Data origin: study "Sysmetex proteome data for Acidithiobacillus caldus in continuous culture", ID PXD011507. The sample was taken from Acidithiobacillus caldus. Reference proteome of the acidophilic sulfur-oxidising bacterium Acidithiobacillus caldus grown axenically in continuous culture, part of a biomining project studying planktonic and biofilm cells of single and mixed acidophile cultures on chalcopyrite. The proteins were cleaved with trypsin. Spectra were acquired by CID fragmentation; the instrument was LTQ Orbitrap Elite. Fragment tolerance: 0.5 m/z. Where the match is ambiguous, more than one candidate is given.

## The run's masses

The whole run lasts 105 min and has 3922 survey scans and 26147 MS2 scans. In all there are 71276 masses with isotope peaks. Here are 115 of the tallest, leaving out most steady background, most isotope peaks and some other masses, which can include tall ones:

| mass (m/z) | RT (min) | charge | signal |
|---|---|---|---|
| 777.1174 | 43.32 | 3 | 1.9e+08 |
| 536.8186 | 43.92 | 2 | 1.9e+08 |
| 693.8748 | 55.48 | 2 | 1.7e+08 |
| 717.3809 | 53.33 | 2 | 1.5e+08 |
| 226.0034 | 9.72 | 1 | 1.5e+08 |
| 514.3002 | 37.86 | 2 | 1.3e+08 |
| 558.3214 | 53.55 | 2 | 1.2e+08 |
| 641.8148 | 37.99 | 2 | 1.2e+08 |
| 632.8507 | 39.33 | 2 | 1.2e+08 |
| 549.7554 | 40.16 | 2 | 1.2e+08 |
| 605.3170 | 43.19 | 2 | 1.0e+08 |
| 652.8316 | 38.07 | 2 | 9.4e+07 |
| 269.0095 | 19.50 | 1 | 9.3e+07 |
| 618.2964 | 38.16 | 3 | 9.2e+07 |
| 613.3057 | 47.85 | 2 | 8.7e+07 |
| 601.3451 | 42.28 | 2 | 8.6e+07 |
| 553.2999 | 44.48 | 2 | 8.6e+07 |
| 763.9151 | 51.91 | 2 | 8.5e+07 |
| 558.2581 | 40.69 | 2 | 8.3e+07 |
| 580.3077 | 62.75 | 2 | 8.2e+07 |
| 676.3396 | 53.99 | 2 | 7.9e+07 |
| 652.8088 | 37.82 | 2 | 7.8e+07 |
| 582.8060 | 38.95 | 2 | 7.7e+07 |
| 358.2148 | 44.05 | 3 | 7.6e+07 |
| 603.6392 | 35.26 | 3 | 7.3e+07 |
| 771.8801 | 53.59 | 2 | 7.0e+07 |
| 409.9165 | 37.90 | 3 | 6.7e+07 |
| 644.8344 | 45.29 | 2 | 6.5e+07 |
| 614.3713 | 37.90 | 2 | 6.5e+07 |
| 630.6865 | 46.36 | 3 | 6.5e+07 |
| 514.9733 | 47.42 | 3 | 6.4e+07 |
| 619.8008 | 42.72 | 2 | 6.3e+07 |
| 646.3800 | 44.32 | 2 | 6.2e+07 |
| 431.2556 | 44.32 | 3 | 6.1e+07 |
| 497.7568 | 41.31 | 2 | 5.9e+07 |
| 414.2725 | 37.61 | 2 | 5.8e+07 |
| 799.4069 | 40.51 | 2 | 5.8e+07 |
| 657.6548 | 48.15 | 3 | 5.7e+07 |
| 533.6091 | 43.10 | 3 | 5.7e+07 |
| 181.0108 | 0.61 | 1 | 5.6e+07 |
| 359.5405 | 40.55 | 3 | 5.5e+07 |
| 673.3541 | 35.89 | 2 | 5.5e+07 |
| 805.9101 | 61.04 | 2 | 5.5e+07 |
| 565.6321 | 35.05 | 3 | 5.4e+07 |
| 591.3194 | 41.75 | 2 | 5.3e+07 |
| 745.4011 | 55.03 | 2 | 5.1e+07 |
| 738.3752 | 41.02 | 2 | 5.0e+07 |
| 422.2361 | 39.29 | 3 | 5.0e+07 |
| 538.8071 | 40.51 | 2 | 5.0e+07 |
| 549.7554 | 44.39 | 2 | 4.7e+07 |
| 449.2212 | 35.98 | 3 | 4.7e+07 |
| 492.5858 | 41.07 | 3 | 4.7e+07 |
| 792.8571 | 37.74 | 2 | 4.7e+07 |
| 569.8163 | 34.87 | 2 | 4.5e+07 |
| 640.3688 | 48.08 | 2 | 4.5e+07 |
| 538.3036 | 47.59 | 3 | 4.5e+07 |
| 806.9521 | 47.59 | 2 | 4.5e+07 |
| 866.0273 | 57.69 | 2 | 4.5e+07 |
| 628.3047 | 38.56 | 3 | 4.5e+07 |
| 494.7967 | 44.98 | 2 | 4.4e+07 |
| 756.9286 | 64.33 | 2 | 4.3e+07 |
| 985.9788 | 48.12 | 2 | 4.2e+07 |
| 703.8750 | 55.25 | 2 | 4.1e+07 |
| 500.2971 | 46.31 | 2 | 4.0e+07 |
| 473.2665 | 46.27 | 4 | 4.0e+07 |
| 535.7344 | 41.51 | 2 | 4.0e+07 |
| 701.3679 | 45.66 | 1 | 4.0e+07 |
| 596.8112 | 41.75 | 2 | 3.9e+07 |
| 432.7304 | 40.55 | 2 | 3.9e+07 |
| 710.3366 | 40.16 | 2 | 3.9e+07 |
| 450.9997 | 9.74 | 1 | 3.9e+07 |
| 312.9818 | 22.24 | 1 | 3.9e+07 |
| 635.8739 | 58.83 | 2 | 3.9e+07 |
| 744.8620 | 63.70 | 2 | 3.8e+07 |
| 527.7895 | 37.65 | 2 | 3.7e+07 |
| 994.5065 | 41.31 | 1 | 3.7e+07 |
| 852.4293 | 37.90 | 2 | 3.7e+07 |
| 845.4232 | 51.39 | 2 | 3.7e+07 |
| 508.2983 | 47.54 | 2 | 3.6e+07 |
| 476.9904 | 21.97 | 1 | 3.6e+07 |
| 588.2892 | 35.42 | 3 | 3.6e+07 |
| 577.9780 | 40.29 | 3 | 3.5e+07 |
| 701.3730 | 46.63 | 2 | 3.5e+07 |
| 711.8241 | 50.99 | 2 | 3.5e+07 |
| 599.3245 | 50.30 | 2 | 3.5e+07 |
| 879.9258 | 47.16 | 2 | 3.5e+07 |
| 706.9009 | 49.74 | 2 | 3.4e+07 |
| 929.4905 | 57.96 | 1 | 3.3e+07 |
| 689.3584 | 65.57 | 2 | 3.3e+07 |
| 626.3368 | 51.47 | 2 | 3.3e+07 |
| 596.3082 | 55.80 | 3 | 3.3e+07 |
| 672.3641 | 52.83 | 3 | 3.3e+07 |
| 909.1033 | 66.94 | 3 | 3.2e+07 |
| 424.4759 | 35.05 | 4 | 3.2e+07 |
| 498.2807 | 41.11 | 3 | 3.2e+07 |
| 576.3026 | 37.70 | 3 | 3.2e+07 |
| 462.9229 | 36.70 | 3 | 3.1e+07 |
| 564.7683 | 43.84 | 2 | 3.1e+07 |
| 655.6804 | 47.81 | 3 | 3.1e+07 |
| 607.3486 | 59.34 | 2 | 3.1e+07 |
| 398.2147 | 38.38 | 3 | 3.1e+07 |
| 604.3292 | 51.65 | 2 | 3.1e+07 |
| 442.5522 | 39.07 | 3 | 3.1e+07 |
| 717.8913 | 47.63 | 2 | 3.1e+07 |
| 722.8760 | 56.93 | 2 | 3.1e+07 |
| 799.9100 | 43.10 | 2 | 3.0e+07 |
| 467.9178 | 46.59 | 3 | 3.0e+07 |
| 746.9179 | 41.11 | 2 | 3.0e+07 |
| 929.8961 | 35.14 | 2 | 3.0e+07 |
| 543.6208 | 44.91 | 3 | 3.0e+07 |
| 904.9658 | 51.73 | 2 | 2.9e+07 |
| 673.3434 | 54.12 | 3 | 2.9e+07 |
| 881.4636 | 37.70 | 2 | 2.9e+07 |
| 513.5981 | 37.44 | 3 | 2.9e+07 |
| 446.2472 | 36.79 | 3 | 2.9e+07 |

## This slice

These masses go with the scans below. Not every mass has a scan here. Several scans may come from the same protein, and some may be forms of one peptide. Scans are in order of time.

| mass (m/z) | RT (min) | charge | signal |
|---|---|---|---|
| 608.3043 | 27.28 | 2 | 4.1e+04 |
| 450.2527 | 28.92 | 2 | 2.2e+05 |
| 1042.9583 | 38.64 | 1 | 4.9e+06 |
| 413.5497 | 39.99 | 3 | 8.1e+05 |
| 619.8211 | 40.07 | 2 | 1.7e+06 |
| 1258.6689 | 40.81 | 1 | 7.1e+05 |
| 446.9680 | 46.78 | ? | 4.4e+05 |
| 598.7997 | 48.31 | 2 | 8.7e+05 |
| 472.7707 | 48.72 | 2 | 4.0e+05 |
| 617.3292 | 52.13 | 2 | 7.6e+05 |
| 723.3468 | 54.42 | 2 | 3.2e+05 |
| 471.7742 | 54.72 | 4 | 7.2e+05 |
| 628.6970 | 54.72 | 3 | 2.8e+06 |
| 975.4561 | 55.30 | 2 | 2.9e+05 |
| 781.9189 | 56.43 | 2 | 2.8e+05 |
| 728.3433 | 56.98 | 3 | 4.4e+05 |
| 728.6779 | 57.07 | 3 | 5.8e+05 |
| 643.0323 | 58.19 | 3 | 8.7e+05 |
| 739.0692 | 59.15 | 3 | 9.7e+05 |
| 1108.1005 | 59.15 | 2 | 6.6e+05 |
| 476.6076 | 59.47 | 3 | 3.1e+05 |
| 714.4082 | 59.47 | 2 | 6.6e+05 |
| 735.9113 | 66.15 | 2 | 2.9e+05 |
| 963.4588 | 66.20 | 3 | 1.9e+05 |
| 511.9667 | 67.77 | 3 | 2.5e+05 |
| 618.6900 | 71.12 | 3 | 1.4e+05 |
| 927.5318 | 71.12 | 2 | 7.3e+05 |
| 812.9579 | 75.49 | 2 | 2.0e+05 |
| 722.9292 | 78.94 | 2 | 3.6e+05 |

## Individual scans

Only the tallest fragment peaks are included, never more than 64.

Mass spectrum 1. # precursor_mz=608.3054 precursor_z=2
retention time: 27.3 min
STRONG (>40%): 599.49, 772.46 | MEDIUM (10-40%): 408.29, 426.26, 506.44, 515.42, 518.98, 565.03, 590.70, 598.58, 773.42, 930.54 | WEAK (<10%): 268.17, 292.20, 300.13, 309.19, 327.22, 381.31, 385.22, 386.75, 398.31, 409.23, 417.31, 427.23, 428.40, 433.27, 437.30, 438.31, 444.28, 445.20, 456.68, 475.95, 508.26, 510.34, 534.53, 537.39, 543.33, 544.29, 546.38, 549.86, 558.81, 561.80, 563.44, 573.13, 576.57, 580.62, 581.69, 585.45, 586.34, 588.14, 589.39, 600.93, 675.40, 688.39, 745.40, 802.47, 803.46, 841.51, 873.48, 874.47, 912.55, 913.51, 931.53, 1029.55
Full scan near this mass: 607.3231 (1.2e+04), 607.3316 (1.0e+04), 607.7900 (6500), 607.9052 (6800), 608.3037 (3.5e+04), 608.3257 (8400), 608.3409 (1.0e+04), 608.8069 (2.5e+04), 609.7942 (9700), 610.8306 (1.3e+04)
Annotated peaks: y3 +NQR = 417.31; y6 +PEE = 772.46; y6 2+ = 386.75; y7 +T = 873.48; y8 +G = 930.54; y9 2+ +V = 515.42; y10 2+ +S = 558.81; b5 = 444.28; y9-H2O 2+ = 506.44; b3-H2O = 268.17; b5-H2O = 426.26; parent-H2O 2+ = 599.49; b5-H2O isotope = 427.23; b5 isotope = 445.20; y6 isotope = 773.42; y7 isotope = 874.47; y8 isotope = 931.53
Proposed peptide: VSVGTPEENQR
ID confidence: very high, 99%
Source protein: Histidinol-phosphate aminotransferase (hisC, A0A1E7YZK0)

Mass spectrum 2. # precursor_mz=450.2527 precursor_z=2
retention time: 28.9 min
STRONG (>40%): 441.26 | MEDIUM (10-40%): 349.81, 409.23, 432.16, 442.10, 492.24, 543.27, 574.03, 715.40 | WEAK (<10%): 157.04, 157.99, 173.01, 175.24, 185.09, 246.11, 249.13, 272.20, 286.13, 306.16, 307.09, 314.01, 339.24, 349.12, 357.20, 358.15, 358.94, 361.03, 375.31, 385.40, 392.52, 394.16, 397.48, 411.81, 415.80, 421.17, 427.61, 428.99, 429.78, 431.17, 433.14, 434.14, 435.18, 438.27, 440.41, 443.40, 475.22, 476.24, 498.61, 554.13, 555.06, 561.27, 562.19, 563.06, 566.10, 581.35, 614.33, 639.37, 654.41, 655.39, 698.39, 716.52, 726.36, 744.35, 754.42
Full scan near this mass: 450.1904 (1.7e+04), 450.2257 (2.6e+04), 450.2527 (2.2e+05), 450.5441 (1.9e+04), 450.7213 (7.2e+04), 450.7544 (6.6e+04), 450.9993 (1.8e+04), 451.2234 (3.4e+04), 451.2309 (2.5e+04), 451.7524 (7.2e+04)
Annotated peaks: y1 +R = 175.24; y2 +A = 246.11; y5 +PEA = 543.27; y6 +A = 614.33; y7 +T = 715.40; b2 +AL = 185.09; b3 +T = 286.13; b4 +A = 357.20; b7 +PEA = 654.41; b4-H2O = 339.24; parent-H2O 2+ = 441.26; b7 isotope = 655.39; y7 isotope = 716.52
Proposed peptide: ALTAPEAAR
ID confidence: moderate, 70%
Source protein: Hrp-dependent type III effector protein (BAE27_14070, A0A1E7YJK0), if the peptide is right

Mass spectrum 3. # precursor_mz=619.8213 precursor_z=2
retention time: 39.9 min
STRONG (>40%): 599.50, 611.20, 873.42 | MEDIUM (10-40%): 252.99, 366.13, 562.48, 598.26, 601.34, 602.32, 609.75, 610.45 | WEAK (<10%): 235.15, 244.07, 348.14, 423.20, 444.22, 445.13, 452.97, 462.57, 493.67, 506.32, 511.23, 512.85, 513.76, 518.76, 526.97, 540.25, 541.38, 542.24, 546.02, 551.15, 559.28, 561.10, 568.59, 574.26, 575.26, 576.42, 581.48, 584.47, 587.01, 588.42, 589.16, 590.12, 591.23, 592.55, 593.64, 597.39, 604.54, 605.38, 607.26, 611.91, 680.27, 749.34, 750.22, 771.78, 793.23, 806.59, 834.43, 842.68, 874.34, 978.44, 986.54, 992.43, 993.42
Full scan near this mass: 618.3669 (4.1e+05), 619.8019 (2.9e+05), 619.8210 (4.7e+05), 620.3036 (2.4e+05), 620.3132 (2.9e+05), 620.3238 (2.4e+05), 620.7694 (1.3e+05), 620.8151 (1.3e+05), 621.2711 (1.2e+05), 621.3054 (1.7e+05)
Annotated peaks: y9 = 873.42; y10 +L = 986.54; y11 2+ +H = 562.48; b2 +DH = 252.99; b3 +L = 366.13; b10 = 993.42; y6-NH3 = 601.34; b2-H2O = 235.15; b3-H2O = 348.14; parent-H2O 2+ = 611.20; y9 isotope = 874.34
Proposed peptide: DHLPTGMAGLAR
ID confidence: high, 90%
Source protein: Ancillary SecYEG translocon subunit (BAE27_10200, A0A1E7YLM1)

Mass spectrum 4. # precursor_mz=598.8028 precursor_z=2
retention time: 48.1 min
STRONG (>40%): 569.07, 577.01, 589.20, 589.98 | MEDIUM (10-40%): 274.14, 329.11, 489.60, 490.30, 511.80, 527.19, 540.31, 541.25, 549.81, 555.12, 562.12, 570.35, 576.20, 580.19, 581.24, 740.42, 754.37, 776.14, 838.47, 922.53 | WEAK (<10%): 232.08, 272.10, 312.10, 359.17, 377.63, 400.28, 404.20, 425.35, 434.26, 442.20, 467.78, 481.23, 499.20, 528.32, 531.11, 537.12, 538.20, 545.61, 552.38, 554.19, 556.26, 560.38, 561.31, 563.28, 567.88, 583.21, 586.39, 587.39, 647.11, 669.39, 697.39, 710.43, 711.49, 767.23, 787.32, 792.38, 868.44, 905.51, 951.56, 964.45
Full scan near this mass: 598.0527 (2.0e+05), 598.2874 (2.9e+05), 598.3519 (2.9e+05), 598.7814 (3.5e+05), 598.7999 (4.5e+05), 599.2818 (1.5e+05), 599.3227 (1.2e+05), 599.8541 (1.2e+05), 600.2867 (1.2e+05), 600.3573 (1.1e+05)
Annotated peaks: y2 +PR = 272.10; y3 +Q = 400.28; y5 +FY = 710.43; y7 +GA = 838.47; y8 +I = 951.56; b3 +NMI = 359.17; parent-H2O 2+ = 589.98
Proposed peptide: NMIGAFYQPR
ID confidence: very high, 98%
Source protein: 3-dehydroquinate synthase (aroB, A0A1E7YJ52)

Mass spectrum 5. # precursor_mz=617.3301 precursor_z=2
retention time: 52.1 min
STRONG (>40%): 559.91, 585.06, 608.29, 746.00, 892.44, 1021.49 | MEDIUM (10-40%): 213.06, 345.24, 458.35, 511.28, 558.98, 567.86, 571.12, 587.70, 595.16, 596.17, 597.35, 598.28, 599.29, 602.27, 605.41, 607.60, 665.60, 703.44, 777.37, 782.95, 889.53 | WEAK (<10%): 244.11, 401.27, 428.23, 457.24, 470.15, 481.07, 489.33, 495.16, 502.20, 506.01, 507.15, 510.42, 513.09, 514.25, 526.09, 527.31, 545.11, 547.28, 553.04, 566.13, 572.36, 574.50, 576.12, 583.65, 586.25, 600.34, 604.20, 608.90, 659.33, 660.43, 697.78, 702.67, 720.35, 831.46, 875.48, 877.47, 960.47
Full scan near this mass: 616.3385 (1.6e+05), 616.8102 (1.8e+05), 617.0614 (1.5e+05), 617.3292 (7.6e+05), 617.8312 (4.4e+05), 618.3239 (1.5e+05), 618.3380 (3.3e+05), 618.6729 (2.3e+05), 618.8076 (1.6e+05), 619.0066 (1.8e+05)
Annotated peaks: y3 +AVR = 345.24; y4 +L = 458.35; y5 +F = 605.41; y6 +D = 720.35; y7 +G = 777.37; y8 +D = 892.44; y9 +E = 1021.49; y9 2+ = 511.28; y10 2+ +L = 567.86; b2 +VL = 213.06; b4 +ED = 457.24; b5 +G = 514.25; b8 +DFL = 889.53; b9 +A = 960.47; y8-NH3 = 875.48; y10-H2O 2+ = 558.98; parent-H2O 2+ = 608.29
Proposed peptide: VLEDGDFLAVR
ID confidence: very high, 99%
Source protein: Uncharacterized protein (BAE27_13110, A0A1E7YJW1)

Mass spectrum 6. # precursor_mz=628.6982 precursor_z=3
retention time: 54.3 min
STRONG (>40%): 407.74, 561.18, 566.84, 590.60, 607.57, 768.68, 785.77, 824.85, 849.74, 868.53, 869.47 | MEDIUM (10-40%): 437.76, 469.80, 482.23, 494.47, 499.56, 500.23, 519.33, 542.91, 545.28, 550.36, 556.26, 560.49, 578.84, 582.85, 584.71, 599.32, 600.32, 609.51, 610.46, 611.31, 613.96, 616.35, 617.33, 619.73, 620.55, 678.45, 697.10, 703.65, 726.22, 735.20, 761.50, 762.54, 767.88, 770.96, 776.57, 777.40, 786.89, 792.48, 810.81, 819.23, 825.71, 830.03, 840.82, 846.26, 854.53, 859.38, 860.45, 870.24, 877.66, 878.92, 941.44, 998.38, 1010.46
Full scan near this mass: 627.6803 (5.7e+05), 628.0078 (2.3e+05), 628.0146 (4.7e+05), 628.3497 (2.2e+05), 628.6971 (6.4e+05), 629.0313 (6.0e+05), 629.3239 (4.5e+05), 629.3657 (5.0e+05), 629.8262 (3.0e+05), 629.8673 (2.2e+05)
Annotated peaks: y6 = 761.50; y11 2+ = 678.45; y12 2+ +L = 735.20; y13 2+ +T = 785.77; y14 2+ +Q = 849.74; y14 3+ = 566.84; y15 3+ +A = 590.60; b9 = 1010.46; b12 2+ +IIR = 697.10; b14 2+ +PF = 819.23
Proposed peptide: DAQTLRPVEIIRPFTK
ID confidence: very high, 99%
Source protein: Ribonuclease PH (rph, A0A1E7YM02)

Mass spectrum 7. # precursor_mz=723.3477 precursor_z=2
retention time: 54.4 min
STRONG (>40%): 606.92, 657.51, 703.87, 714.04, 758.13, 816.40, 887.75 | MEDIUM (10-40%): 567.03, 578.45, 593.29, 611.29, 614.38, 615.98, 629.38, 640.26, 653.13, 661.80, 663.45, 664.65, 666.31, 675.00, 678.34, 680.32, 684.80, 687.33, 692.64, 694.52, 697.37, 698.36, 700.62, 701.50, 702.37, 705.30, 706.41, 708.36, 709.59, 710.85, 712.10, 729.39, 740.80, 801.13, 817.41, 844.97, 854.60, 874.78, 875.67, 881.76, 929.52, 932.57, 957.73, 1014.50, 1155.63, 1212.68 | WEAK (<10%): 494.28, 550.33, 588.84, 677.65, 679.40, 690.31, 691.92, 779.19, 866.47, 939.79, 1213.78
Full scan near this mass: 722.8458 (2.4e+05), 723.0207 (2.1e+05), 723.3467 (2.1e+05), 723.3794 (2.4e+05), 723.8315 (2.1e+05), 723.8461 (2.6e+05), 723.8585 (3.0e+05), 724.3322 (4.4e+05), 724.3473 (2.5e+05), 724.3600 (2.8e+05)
Annotated peaks: y4 = 614.38; y5 +D = 729.39; y6 +S = 816.40; y7 +L = 929.52; y9 +PE = 1155.63; y9 2+ = 578.45; y10 +G = 1212.68; y10 2+ = 606.92; y11 2+ +T = 657.51; b6 = 629.38; b6-H2O = 611.29; b7-H2O = 698.36; parent-H2O 2+ = 714.04; y6 isotope = 817.41; y10 isotope = 1213.78
Proposed peptide: MTGPELSDYLYR isolated at M+1
ID confidence: very high, 99%
Source protein: Ancillary SecYEG translocon subunit (BAE27_10200, A0A1E7YLM1)

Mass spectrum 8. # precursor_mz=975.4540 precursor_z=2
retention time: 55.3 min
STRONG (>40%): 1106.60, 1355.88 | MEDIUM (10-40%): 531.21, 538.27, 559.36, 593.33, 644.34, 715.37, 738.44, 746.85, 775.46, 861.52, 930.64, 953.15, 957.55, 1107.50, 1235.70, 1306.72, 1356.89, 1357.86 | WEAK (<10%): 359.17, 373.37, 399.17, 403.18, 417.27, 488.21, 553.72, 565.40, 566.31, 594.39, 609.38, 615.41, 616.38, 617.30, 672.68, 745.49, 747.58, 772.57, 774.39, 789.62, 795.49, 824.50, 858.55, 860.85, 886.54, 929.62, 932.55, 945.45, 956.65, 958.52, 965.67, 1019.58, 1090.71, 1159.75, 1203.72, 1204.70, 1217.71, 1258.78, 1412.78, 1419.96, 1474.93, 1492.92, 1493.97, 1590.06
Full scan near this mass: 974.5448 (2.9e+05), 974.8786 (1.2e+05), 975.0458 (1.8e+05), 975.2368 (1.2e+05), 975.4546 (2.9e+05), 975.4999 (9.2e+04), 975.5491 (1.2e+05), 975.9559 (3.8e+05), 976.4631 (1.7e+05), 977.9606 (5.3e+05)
Annotated peaks: -
Proposed peptide: no confident match

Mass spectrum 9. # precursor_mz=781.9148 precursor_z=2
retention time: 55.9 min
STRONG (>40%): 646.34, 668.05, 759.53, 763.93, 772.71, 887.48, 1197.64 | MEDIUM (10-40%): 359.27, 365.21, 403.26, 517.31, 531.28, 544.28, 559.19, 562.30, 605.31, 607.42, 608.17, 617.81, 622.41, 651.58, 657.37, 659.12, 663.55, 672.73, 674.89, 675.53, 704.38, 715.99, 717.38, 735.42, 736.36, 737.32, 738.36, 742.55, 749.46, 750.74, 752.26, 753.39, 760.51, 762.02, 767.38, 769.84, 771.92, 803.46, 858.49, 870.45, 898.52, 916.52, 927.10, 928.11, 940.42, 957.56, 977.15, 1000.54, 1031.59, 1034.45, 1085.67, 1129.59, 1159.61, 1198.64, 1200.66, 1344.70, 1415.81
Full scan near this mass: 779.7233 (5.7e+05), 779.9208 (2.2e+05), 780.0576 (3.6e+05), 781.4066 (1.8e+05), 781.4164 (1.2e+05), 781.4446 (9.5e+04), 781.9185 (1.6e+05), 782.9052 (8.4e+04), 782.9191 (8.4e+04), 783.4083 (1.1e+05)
Annotated peaks: y4 = 403.26; y5 +Q = 531.28; y6 +D = 646.34; y7 +L = 759.53; y8 +Q = 887.48; y9 +L = 1000.54; y10 +E = 1129.59; y11 +A = 1200.66; b5 = 562.30; b6 +L = 675.53; b7 +Q = 803.46; b8 +L = 916.52; b9 +D = 1031.59; b10 +Q = 1159.61; b12 +GQ = 1344.70; b13 +A = 1415.81; y8-NH3 = 870.45; b5-H2O = 544.28; b8-H2O = 898.52; b6-H2O or y12 2+ = 657.37; parent-H2O 2+ = 772.71; y7 isotope = 760.51
Proposed peptide: FTLAELQLDQGQAK isolated at M+1
ID confidence: high, 90%
Source protein: Ancillary SecYEG translocon subunit (BAE27_10200, A0A1E7YLM1)

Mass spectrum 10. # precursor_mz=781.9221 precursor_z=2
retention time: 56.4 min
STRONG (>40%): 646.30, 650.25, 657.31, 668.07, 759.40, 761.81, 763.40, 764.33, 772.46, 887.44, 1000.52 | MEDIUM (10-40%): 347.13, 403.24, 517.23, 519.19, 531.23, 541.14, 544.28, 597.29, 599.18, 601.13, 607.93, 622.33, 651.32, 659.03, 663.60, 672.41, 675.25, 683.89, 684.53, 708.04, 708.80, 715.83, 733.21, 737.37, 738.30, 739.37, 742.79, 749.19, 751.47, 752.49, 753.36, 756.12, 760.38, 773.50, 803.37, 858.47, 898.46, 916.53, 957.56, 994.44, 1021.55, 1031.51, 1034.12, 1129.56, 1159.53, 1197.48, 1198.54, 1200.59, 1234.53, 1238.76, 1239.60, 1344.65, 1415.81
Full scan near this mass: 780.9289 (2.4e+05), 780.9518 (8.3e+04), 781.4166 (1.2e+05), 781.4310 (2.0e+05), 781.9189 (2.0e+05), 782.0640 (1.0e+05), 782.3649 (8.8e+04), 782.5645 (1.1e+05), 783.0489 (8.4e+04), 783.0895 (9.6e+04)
Annotated peaks: y4 = 403.24; y5 +Q = 531.23; y6 +D = 646.30; y7 +L = 759.40; y8 +Q = 887.44; y9 +L = 1000.52; y10 +E = 1129.56; y11 +A = 1200.59; y13 2+ +TL = 708.04; b6 = 675.25; b7 +Q = 803.37; b8 +L = 916.53; b9 +D = 1031.51; b10 +Q = 1159.53; b12 +GQ = 1344.65; b13 +A = 1415.81; b5-H2O = 544.28; b8-H2O = 898.46; b6-H2O or y12 2+ = 657.31; parent-H2O 2+ = 772.46; y7 isotope = 760.38
Proposed peptide: FTLAELQLDQGQAK isolated at M+1
ID confidence: very high, 99%
Source protein: Ancillary SecYEG translocon subunit (BAE27_10200, A0A1E7YLM1)

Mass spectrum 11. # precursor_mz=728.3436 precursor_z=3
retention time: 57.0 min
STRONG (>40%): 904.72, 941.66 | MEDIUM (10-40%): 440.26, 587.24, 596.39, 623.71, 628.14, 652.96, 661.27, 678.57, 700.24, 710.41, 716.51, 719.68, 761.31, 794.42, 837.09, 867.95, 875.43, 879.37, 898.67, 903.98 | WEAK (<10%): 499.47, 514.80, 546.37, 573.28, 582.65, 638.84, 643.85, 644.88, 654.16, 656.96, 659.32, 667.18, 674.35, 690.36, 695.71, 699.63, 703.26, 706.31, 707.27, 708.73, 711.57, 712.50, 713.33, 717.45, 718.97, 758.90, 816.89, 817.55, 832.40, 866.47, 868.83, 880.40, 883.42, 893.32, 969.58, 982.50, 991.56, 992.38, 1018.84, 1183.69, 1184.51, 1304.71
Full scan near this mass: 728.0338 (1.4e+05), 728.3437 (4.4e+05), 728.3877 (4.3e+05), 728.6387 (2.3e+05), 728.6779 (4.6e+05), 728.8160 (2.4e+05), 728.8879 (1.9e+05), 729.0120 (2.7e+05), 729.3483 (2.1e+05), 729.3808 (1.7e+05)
Annotated peaks: y7 = 879.37; y7 2+ = 440.26; y8 +L = 992.38; y13 2+ = 832.40; y14 2+ +A = 867.95; y15 2+ +F = 941.66; y15 3+ = 628.14; y16 3+ +V = 661.27; b9 2+ = 514.80; b10 2+ +Y = 596.39; b11 +L = 1304.71; b11 2+ = 652.96; b17 2+ = 1018.84; b10-H2O 2+ = 587.24; y7 isotope = 880.40
Proposed peptide: DSVFAFHHSYLPDYVEEK
ID confidence: very high, 99%
Source protein: Hrp-dependent type III effector protein (BAE27_14070, A0A1E7YJK0)

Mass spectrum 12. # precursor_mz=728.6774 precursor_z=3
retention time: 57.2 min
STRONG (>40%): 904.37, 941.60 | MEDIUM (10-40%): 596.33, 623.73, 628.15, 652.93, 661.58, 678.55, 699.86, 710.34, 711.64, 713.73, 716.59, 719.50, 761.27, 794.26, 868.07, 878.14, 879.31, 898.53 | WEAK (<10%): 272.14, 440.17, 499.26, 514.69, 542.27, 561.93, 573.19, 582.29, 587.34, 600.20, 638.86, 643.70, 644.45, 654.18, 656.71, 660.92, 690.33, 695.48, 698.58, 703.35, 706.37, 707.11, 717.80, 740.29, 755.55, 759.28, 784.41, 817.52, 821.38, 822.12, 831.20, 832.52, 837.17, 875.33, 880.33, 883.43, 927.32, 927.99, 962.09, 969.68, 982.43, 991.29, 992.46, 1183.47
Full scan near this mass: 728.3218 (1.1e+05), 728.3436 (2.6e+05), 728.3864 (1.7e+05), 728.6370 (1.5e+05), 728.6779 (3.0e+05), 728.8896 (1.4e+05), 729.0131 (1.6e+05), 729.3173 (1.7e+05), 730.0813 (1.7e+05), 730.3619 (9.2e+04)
Annotated peaks: y7 = 879.31; y7 2+ = 440.17; y13 2+ = 832.52; y14 2+ +A = 868.07; y15 2+ +F = 941.60; y15 3+ = 628.15; y16 2+ +V = 991.29; b9 2+ = 514.69; b10 2+ +Y = 596.33; b11 2+ +L = 652.93; b10-H2O 2+ = 587.34; y7 isotope = 880.33
Proposed peptide: DSVFAFHHSYLPDYVEEK isolated at M+1
ID confidence: very high, 99%
Source protein: Hrp-dependent type III effector protein (BAE27_14070, A0A1E7YJK0)

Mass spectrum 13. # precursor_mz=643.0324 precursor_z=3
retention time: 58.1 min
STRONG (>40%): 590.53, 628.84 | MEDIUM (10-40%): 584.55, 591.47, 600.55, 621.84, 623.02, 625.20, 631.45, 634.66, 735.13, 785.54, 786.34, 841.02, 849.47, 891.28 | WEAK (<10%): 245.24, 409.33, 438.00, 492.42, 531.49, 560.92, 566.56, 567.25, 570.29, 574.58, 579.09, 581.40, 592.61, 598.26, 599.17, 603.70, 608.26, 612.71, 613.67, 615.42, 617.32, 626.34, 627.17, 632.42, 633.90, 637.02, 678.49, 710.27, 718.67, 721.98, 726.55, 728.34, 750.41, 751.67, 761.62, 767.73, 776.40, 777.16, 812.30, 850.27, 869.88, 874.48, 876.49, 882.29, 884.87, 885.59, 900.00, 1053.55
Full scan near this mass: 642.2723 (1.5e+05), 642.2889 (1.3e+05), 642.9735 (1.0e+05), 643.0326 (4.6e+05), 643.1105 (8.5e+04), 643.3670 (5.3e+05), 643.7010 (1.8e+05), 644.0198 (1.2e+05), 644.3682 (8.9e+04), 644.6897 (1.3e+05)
Against scan 6, the neutral mass is about 43.00 Da heavier. Recurring here: that scan's y6, y11 2+, y12 2+, y13 2+, y14 2+ and y15 3+. Shifted by that mass: scan 6's b9 to 1053.55.
Annotated peaks: y4 = 492.42; y6 +IR = 761.62; y7 +I = 874.48; y7 2+ = 438.00; y10 2+ +PVE = 600.55; y11 2+ +R = 678.49; y12 2+ +L = 735.13; y13 2+ +T = 785.54; y14 2+ +Q = 849.47; y15 3+ +A = 590.53; b6 = 728.34; b9 +PVE = 1053.55; b15 2+ = 891.28; b11-H2O 2+ or y5-NH3 = 631.45
Proposed peptide: [+43.0058]-DAQTLRPVEIIRPFTK
ID confidence: high, 85%
Source protein: Ribonuclease PH (rph, A0A1E7YM02)

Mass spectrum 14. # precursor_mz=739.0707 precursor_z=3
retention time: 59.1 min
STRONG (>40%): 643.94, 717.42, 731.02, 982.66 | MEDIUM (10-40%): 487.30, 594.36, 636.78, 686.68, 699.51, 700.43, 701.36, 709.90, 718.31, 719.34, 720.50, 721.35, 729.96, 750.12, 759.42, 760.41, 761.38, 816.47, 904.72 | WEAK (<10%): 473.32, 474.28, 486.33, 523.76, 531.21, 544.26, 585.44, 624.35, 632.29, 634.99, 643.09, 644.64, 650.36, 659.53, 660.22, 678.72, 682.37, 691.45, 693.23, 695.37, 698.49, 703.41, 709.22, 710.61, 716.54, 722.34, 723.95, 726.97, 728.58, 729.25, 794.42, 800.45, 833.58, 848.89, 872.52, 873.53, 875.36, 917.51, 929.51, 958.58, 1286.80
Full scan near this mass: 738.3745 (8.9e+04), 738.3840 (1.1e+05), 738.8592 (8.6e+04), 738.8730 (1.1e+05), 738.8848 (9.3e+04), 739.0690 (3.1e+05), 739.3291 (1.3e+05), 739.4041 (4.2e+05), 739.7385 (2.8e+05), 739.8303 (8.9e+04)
Annotated peaks: y7 = 717.42; y8 +V = 816.47; y9 +I = 929.51; b9 2+ = 473.32; b11 2+ +IE = 594.36; b12 +V = 1286.80; b12 2+ = 643.94; b13 2+ +I = 700.43; b14 2+ +V = 750.12; y5-H2O = 531.21; b19-H2O 2+ = 982.66; y7-H2O or y20-H2O 3+ = 699.51; y7 isotope = 718.31
Proposed peptide: TLTEAGKPFIEVIVPAGEESK
ID confidence: high, 90%
Source protein: 3-dehydroquinate synthase (aroB, A0A1E7YJ52)

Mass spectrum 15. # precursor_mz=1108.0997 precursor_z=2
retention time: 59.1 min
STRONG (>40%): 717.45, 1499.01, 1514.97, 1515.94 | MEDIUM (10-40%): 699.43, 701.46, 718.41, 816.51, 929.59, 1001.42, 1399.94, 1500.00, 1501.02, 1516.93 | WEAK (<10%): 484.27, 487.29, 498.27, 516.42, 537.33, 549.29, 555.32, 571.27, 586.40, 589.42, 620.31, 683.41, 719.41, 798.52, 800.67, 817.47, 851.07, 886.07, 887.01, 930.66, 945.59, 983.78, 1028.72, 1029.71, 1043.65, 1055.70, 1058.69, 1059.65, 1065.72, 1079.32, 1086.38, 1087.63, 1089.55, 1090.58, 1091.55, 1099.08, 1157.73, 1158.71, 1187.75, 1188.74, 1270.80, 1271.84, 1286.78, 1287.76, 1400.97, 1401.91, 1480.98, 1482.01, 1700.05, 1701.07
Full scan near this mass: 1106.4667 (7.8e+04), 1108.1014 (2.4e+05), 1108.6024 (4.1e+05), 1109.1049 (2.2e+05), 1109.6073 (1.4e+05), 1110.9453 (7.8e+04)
Same neutral mass as scan 14, in a different charge state and at about the same time. Shared peaks include that scan's b12, y7, y8 and y9.
Annotated peaks: y5 = 549.29; y6 +A = 620.31; y7 +P = 717.45; y8 +V = 816.51; y9 +I = 929.59; y10 +V = 1028.72; y11 +E = 1157.73; y12 +I = 1270.80; y14 +PF = 1514.97; y16 +GK = 1700.05; y17 2+ +A = 886.07; y19 2+ +TE = 1001.42; b5 = 516.42; b7 +GK = 701.46; b9 +PF = 945.59; b10 +I = 1058.69; b11 +E = 1187.75; b12 +V = 1286.78; b13 +I = 1399.94; b14 +V = 1499.01; y7-H2O = 699.43; b5-H2O = 498.27; b6-H2O = 555.32; b7-H2O = 683.41; b14-H2O = 1480.98; y7 isotope = 718.41; y8 isotope = 817.47; y9 isotope = 930.66; y10 isotope = 1029.71; b10 isotope = 1059.65; y11 isotope = 1158.71; b11 isotope = 1188.74; y12 isotope = 1271.84; b12 isotope = 1287.76; b13 isotope = 1400.97; b14 isotope = 1500.00; y14 isotope = 1515.94
Proposed peptide: TLTEAGKPFIEVIVPAGEESK
ID confidence: very high, 99%
Source protein: 3-dehydroquinate synthase (aroB, A0A1E7YJ52)

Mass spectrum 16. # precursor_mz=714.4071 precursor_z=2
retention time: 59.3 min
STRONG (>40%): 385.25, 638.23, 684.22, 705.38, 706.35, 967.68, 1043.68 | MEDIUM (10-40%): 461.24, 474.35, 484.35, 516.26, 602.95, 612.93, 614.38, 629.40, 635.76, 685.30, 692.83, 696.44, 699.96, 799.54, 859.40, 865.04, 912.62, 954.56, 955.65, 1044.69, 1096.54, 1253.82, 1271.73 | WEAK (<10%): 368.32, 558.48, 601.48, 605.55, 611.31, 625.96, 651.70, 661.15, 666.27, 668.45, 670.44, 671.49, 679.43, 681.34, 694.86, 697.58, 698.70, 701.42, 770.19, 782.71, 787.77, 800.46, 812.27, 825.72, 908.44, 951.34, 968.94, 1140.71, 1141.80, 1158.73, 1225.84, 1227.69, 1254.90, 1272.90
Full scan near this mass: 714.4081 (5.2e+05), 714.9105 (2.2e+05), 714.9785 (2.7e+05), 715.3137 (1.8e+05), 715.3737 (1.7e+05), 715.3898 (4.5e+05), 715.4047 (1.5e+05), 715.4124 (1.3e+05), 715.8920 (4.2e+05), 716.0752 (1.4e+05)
Annotated peaks: y4 = 474.35; y7 +PVE = 799.54; y8 +I = 912.62; y9 +M = 1043.68; y10 +D = 1158.73; y11 +L = 1271.73; b3 +RLD = 385.25; b4 +M = 516.26; b5 +I = 629.40; b8 +PVE = 954.56; b11 +SVL = 1253.82; b3-NH3 = 368.32; b5-H2O = 611.31; a5 = 601.48; parent-H2O 2+ = 705.38; parent-NH3 2+ = 706.35; y7 isotope = 800.46; b8 isotope = 955.65; y9 isotope = 1044.69; b11 isotope = 1254.90; y11 isotope = 1272.90
Proposed peptide: RLDMIPVESVLR
ID confidence: very high, 99%
Source protein: Phosphoribosylaminoimidazole-succinocarboxamide synthase (purC, A0A1E7YRI5)

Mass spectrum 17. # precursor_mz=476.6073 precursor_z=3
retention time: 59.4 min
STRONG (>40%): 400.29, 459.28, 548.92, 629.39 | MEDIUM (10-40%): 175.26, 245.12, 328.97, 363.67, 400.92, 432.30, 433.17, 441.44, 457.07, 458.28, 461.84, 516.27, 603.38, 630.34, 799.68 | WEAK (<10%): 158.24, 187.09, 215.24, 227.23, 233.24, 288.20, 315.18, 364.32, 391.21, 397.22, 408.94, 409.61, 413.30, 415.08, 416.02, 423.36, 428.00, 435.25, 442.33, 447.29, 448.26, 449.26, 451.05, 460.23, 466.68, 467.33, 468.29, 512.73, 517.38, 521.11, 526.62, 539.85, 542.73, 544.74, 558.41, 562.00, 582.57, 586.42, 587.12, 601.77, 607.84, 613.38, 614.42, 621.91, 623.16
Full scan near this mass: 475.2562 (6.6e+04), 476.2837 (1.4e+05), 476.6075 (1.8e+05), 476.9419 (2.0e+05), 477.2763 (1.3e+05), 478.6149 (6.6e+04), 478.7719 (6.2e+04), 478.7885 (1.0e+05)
Annotated peaks: y1 +R = 175.26; y2 +L = 288.20; y5 +ESV = 603.38; y7 2+ +PV = 400.29; y8 2+ +I = 457.07; b4 = 516.27; b5 +I = 629.39; b5 2+ = 315.18; b6 2+ +P = 363.67; b7 2+ +V = 413.30; b10-H2O 2+ = 562.00; b4 isotope = 517.38; b5 isotope = 630.34
Proposed peptide: RLDMIPVESVLR
ID confidence: high, 95%
Source protein: Phosphoribosylaminoimidazole-succinocarboxamide synthase (purC, A0A1E7YRI5)

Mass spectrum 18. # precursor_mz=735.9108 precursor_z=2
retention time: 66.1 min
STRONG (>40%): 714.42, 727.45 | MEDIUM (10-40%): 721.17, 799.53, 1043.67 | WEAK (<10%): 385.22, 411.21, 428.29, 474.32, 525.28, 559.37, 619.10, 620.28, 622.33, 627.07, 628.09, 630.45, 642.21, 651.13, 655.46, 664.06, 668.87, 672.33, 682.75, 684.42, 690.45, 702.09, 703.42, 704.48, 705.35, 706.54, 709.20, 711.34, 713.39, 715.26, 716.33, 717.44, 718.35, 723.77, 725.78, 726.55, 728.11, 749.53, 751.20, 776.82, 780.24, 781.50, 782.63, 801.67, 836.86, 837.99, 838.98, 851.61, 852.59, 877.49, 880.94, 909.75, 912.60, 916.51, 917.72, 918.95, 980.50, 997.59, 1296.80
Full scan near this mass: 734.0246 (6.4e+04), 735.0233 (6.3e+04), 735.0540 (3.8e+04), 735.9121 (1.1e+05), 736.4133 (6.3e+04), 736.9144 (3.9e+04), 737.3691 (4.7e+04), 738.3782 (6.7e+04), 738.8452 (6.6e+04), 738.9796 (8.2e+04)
Compared with scan 16, this peptide measures about 43.01 Da heavier. Shared peaks include scan 16's y4, y7, y8 and y9. Shifted by that mass: scan 16's b3 to 428.29, b4 to 559.37, b5 to 672.33, b8 to 997.59, b11 to 1296.80.
Annotated peaks: y4 = 474.32; y7 +PVE = 799.53; y8 +I = 912.60; y9 +M = 1043.67; b3 +[+43.0058]-RLD = 428.29; b4 +M = 559.37; b5 +I = 672.33; b8 +PVE = 997.59; b11 +SVL = 1296.80; y6-H2O = 684.42; y7-H2O = 781.50; b3-NH3 = 411.21; b5-NH3 = 655.46; b8-NH3 = 980.50
Proposed peptide: [+43.0058]-RLDMIPVESVLR
ID confidence: moderate, 80%
Source protein: Phosphoribosylaminoimidazole-succinocarboxamide synthase (purC, A0A1E7YRI5), if the peptide is right

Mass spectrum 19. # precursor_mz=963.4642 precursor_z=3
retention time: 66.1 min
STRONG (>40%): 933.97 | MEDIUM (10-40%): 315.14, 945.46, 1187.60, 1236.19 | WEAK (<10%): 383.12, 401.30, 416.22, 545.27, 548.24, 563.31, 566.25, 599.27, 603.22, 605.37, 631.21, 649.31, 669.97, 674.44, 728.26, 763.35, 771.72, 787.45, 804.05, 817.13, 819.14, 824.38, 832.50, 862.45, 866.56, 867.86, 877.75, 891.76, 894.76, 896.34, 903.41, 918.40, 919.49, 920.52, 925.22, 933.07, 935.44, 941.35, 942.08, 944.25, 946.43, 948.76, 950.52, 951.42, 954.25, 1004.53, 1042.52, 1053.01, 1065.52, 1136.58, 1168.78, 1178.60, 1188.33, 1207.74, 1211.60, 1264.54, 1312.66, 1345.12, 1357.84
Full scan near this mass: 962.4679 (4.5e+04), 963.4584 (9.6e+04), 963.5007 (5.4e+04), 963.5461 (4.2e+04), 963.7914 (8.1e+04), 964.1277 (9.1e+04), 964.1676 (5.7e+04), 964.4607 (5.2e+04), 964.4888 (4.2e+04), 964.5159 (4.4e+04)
Annotated peaks: y4 = 545.27; y5 +E = 674.44; y6 +I = 787.45; y7 +Y = 950.52; y8 +D = 1065.52; y9 +A = 1136.58; y11 +GA = 1264.54; y14 2+ +PQF = 819.14; y18 2+ = 1053.01; y21 2+ +PTA = 1187.60; y23 2+ +SY = 1312.66; b22 2+ = 1236.19; y7 isotope = 951.42
Proposed peptide: YTSYPTAPHFSPQFGAADYIEQLER
ID confidence: very high, 99%
Source protein: Coproporphyrinogen-III oxidase (BAE27_02535, A0A1E7YQE1)

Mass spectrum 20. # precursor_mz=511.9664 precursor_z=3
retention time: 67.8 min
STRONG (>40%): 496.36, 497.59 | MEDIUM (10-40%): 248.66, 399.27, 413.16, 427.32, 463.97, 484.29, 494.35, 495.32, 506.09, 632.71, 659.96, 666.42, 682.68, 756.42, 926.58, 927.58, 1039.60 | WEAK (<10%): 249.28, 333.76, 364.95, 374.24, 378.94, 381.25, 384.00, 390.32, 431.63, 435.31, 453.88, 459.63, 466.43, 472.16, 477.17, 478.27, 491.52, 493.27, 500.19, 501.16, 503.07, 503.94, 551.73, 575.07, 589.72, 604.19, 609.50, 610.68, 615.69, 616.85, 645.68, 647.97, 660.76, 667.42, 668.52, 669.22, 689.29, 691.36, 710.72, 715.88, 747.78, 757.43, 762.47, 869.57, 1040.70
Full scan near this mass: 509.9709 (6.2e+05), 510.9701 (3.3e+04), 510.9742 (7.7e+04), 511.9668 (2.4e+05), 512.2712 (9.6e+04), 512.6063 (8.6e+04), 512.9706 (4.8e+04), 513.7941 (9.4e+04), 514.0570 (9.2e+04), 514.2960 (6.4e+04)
Annotated peaks: -
Proposed peptide: unassigned

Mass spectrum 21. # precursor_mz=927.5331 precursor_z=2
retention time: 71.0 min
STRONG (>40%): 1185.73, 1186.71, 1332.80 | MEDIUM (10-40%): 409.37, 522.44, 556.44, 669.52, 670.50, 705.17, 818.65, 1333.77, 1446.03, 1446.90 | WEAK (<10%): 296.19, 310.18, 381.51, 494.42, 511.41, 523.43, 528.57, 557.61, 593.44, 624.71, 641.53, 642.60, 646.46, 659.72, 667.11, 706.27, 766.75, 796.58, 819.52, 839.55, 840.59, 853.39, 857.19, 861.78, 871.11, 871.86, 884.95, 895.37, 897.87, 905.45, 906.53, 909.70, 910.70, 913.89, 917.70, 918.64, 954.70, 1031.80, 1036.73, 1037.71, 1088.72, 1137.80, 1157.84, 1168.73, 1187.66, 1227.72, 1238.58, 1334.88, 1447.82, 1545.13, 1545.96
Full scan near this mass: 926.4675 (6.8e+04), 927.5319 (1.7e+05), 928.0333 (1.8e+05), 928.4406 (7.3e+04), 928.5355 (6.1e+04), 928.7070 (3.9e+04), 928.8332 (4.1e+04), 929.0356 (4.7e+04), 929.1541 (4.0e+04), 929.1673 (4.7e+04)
Annotated peaks: y6 = 646.46; y8 +GD = 818.65; y9 +V = 917.70; y11 +GN = 1088.72; y12 +P = 1185.73; y12 2+ = 593.44; y13 +F = 1332.80; y13 2+ = 667.11; y14 +I = 1446.03; y17 2+ +PVV = 871.11; b3 +LPV = 310.18; b4 +V = 409.37; b5 +I = 522.44; b6 +F = 669.52; b10 = 1036.73; y12-NH3 = 1168.73; a4 = 381.51; a5 = 494.42; a6 = 641.53; a9 = 909.70; parent-H2O 2+ = 918.64; b5 isotope = 523.43; b6 isotope = 670.50; y8 isotope = 819.52; b10 isotope = 1037.71; y12 isotope = 1186.71; y13 isotope = 1333.77; y14 isotope = 1446.90
Proposed peptide: LPVVIFPGNVGDATSLVR
ID confidence: very high, 99%
Source protein: Hrp-dependent type III effector protein (BAE27_14070, A0A1E7YJK0)

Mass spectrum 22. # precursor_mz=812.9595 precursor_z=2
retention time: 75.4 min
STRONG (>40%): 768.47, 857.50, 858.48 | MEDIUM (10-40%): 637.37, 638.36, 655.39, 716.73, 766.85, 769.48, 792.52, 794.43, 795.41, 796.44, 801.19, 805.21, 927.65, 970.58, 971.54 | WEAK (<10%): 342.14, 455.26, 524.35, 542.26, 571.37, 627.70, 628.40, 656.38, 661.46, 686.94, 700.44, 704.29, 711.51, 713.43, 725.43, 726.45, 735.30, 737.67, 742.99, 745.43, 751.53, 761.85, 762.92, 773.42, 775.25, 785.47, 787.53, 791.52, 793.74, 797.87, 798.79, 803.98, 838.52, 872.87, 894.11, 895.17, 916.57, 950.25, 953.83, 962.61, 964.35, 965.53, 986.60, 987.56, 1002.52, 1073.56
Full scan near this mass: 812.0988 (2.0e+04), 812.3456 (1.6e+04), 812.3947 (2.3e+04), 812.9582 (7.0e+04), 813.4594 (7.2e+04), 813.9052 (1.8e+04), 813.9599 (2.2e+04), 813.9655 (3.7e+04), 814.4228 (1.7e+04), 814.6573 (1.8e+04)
Annotated peaks: -
Proposed peptide: no confident match

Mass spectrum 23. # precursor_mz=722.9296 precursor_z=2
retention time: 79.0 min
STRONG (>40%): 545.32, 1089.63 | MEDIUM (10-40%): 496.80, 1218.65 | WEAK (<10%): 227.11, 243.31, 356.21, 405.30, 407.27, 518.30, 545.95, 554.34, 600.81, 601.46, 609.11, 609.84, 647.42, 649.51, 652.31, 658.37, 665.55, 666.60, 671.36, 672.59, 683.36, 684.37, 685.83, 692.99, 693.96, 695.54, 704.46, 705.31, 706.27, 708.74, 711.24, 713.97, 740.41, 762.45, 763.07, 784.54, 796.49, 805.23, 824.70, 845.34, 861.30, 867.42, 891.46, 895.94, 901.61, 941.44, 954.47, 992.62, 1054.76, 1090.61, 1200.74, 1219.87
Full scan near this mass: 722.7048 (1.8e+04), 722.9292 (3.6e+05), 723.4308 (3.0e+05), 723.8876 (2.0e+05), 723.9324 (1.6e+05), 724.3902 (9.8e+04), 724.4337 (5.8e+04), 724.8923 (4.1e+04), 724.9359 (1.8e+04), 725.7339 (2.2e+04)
Annotated peaks: y4 = 554.34; y5 +E = 683.36; y6 +L = 796.49; y8 +PV = 992.62; y8 2+ = 496.80; y9 +P = 1089.63; y9 2+ = 545.32; y10 +E = 1218.65; y10 2+ = 609.84; y11 2+ +L = 666.60; b2 +LL = 227.11; b3 +E = 356.21; b6 +PPV = 649.51; y10-H2O 2+ = 600.81; parent-H2O 2+ = 713.97; y5 isotope = 684.37; y9 isotope = 1090.61
Proposed peptide: LLEPPVLEFFLK
ID confidence: very high, 99%
Source protein: Phosphoribosylaminoimidazole-succinocarboxamide synthase (purC, A0A1E7YRI5)

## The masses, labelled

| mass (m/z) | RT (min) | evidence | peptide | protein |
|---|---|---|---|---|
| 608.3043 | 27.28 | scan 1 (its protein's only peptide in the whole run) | VSVGTPEENQR | hisC (rests on one peptide) |
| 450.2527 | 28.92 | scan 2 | ALTAPEAAR (uncertain) | Hrp-dependent type III effector protein (A0A1E7YJK0), if the peptide is right |
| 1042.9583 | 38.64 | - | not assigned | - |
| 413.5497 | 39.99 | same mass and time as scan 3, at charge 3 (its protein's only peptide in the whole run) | DHLPTGMAGLAR | Ancillary SecYEG translocon subunit (A0A1E7YLM1) (rests on one peptide) |
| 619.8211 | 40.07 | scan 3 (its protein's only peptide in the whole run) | DHLPTGMAGLAR | Ancillary SecYEG translocon subunit (A0A1E7YLM1) (rests on one peptide) |
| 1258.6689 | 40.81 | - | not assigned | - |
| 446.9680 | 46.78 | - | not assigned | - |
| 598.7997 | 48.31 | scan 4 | NMIGAFYQPR | aroB |
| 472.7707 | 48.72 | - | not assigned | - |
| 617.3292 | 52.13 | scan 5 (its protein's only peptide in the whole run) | VLEDGDFLAVR | Uncharacterized protein (A0A1E7YJW1) (rests on one peptide) |
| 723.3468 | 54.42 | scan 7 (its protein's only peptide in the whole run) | MTGPELSDYLYR isolated at M+1 | Ancillary SecYEG translocon subunit (A0A1E7YLM1) (rests on one peptide) |
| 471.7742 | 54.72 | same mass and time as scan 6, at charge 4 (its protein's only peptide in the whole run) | DAQTLRPVEIIRPFTK | rph (rests on one peptide) |
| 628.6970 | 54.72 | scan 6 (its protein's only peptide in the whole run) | DAQTLRPVEIIRPFTK | rph (rests on one peptide) |
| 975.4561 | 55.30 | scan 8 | not assigned | - |
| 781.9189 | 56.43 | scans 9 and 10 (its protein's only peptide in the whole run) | FTLAELQLDQGQAK isolated at M+1 | Ancillary SecYEG translocon subunit (A0A1E7YLM1) (rests on one peptide) |
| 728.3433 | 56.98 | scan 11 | DSVFAFHHSYLPDYVEEK | Hrp-dependent type III effector protein (A0A1E7YJK0) |
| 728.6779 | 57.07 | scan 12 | DSVFAFHHSYLPDYVEEK isolated at M+1 | Hrp-dependent type III effector protein (A0A1E7YJK0) |
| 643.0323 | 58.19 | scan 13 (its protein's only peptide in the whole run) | [+43.0058]-DAQTLRPVEIIRPFTK | rph (rests on one peptide) |
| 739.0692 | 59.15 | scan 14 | TLTEAGKPFIEVIVPAGEESK | aroB |
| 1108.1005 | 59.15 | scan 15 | TLTEAGKPFIEVIVPAGEESK | aroB |
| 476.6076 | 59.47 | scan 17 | RLDMIPVESVLR | purC |
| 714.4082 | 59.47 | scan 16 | RLDMIPVESVLR | purC |
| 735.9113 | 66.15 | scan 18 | [+43.0058]-RLDMIPVESVLR (uncertain) | purC, if the peptide is right |
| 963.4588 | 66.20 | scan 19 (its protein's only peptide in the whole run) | YTSYPTAPHFSPQFGAADYIEQLER | Coproporphyrinogen-III oxidase (A0A1E7YQE1) (rests on one peptide) |
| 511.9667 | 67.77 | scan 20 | not assigned | - |
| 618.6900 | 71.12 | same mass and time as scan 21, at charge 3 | LPVVIFPGNVGDATSLVR | Hrp-dependent type III effector protein (A0A1E7YJK0) |
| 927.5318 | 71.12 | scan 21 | LPVVIFPGNVGDATSLVR | Hrp-dependent type III effector protein (A0A1E7YJK0) |
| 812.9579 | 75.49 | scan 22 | not assigned | - |
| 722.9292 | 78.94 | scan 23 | LLEPPVLEFFLK | purC |

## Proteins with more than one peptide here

- Scans 3, 7, 9 and 10: 3 peptides of Ancillary SecYEG translocon subunit (BAE27_10200, A0A1E7YLM1). These scans cover residues 1-12 and 112-137 of its 203 residues.
- Scans 4, 14 and 15: 2 peptides of 3-dehydroquinate synthase (aroB, A0A1E7YJ52). These scans cover residues 56-76 and 152-161 of its 361 residues.
- Scans 11, 12 and 21: 2 peptides of Hrp-dependent type III effector protein (BAE27_14070, A0A1E7YJK0). These scans cover residues 153-170 and 415-432 of its 442 residues. Scan 2 may belong here too.
- Scans 16, 17 and 23: 2 peptides of Phosphoribosylaminoimidazole-succinocarboxamide synthase (purC, A0A1E7YRI5). These scans cover residues 84-95 and 113-124 of its 239 residues. Scan 18 may belong here too.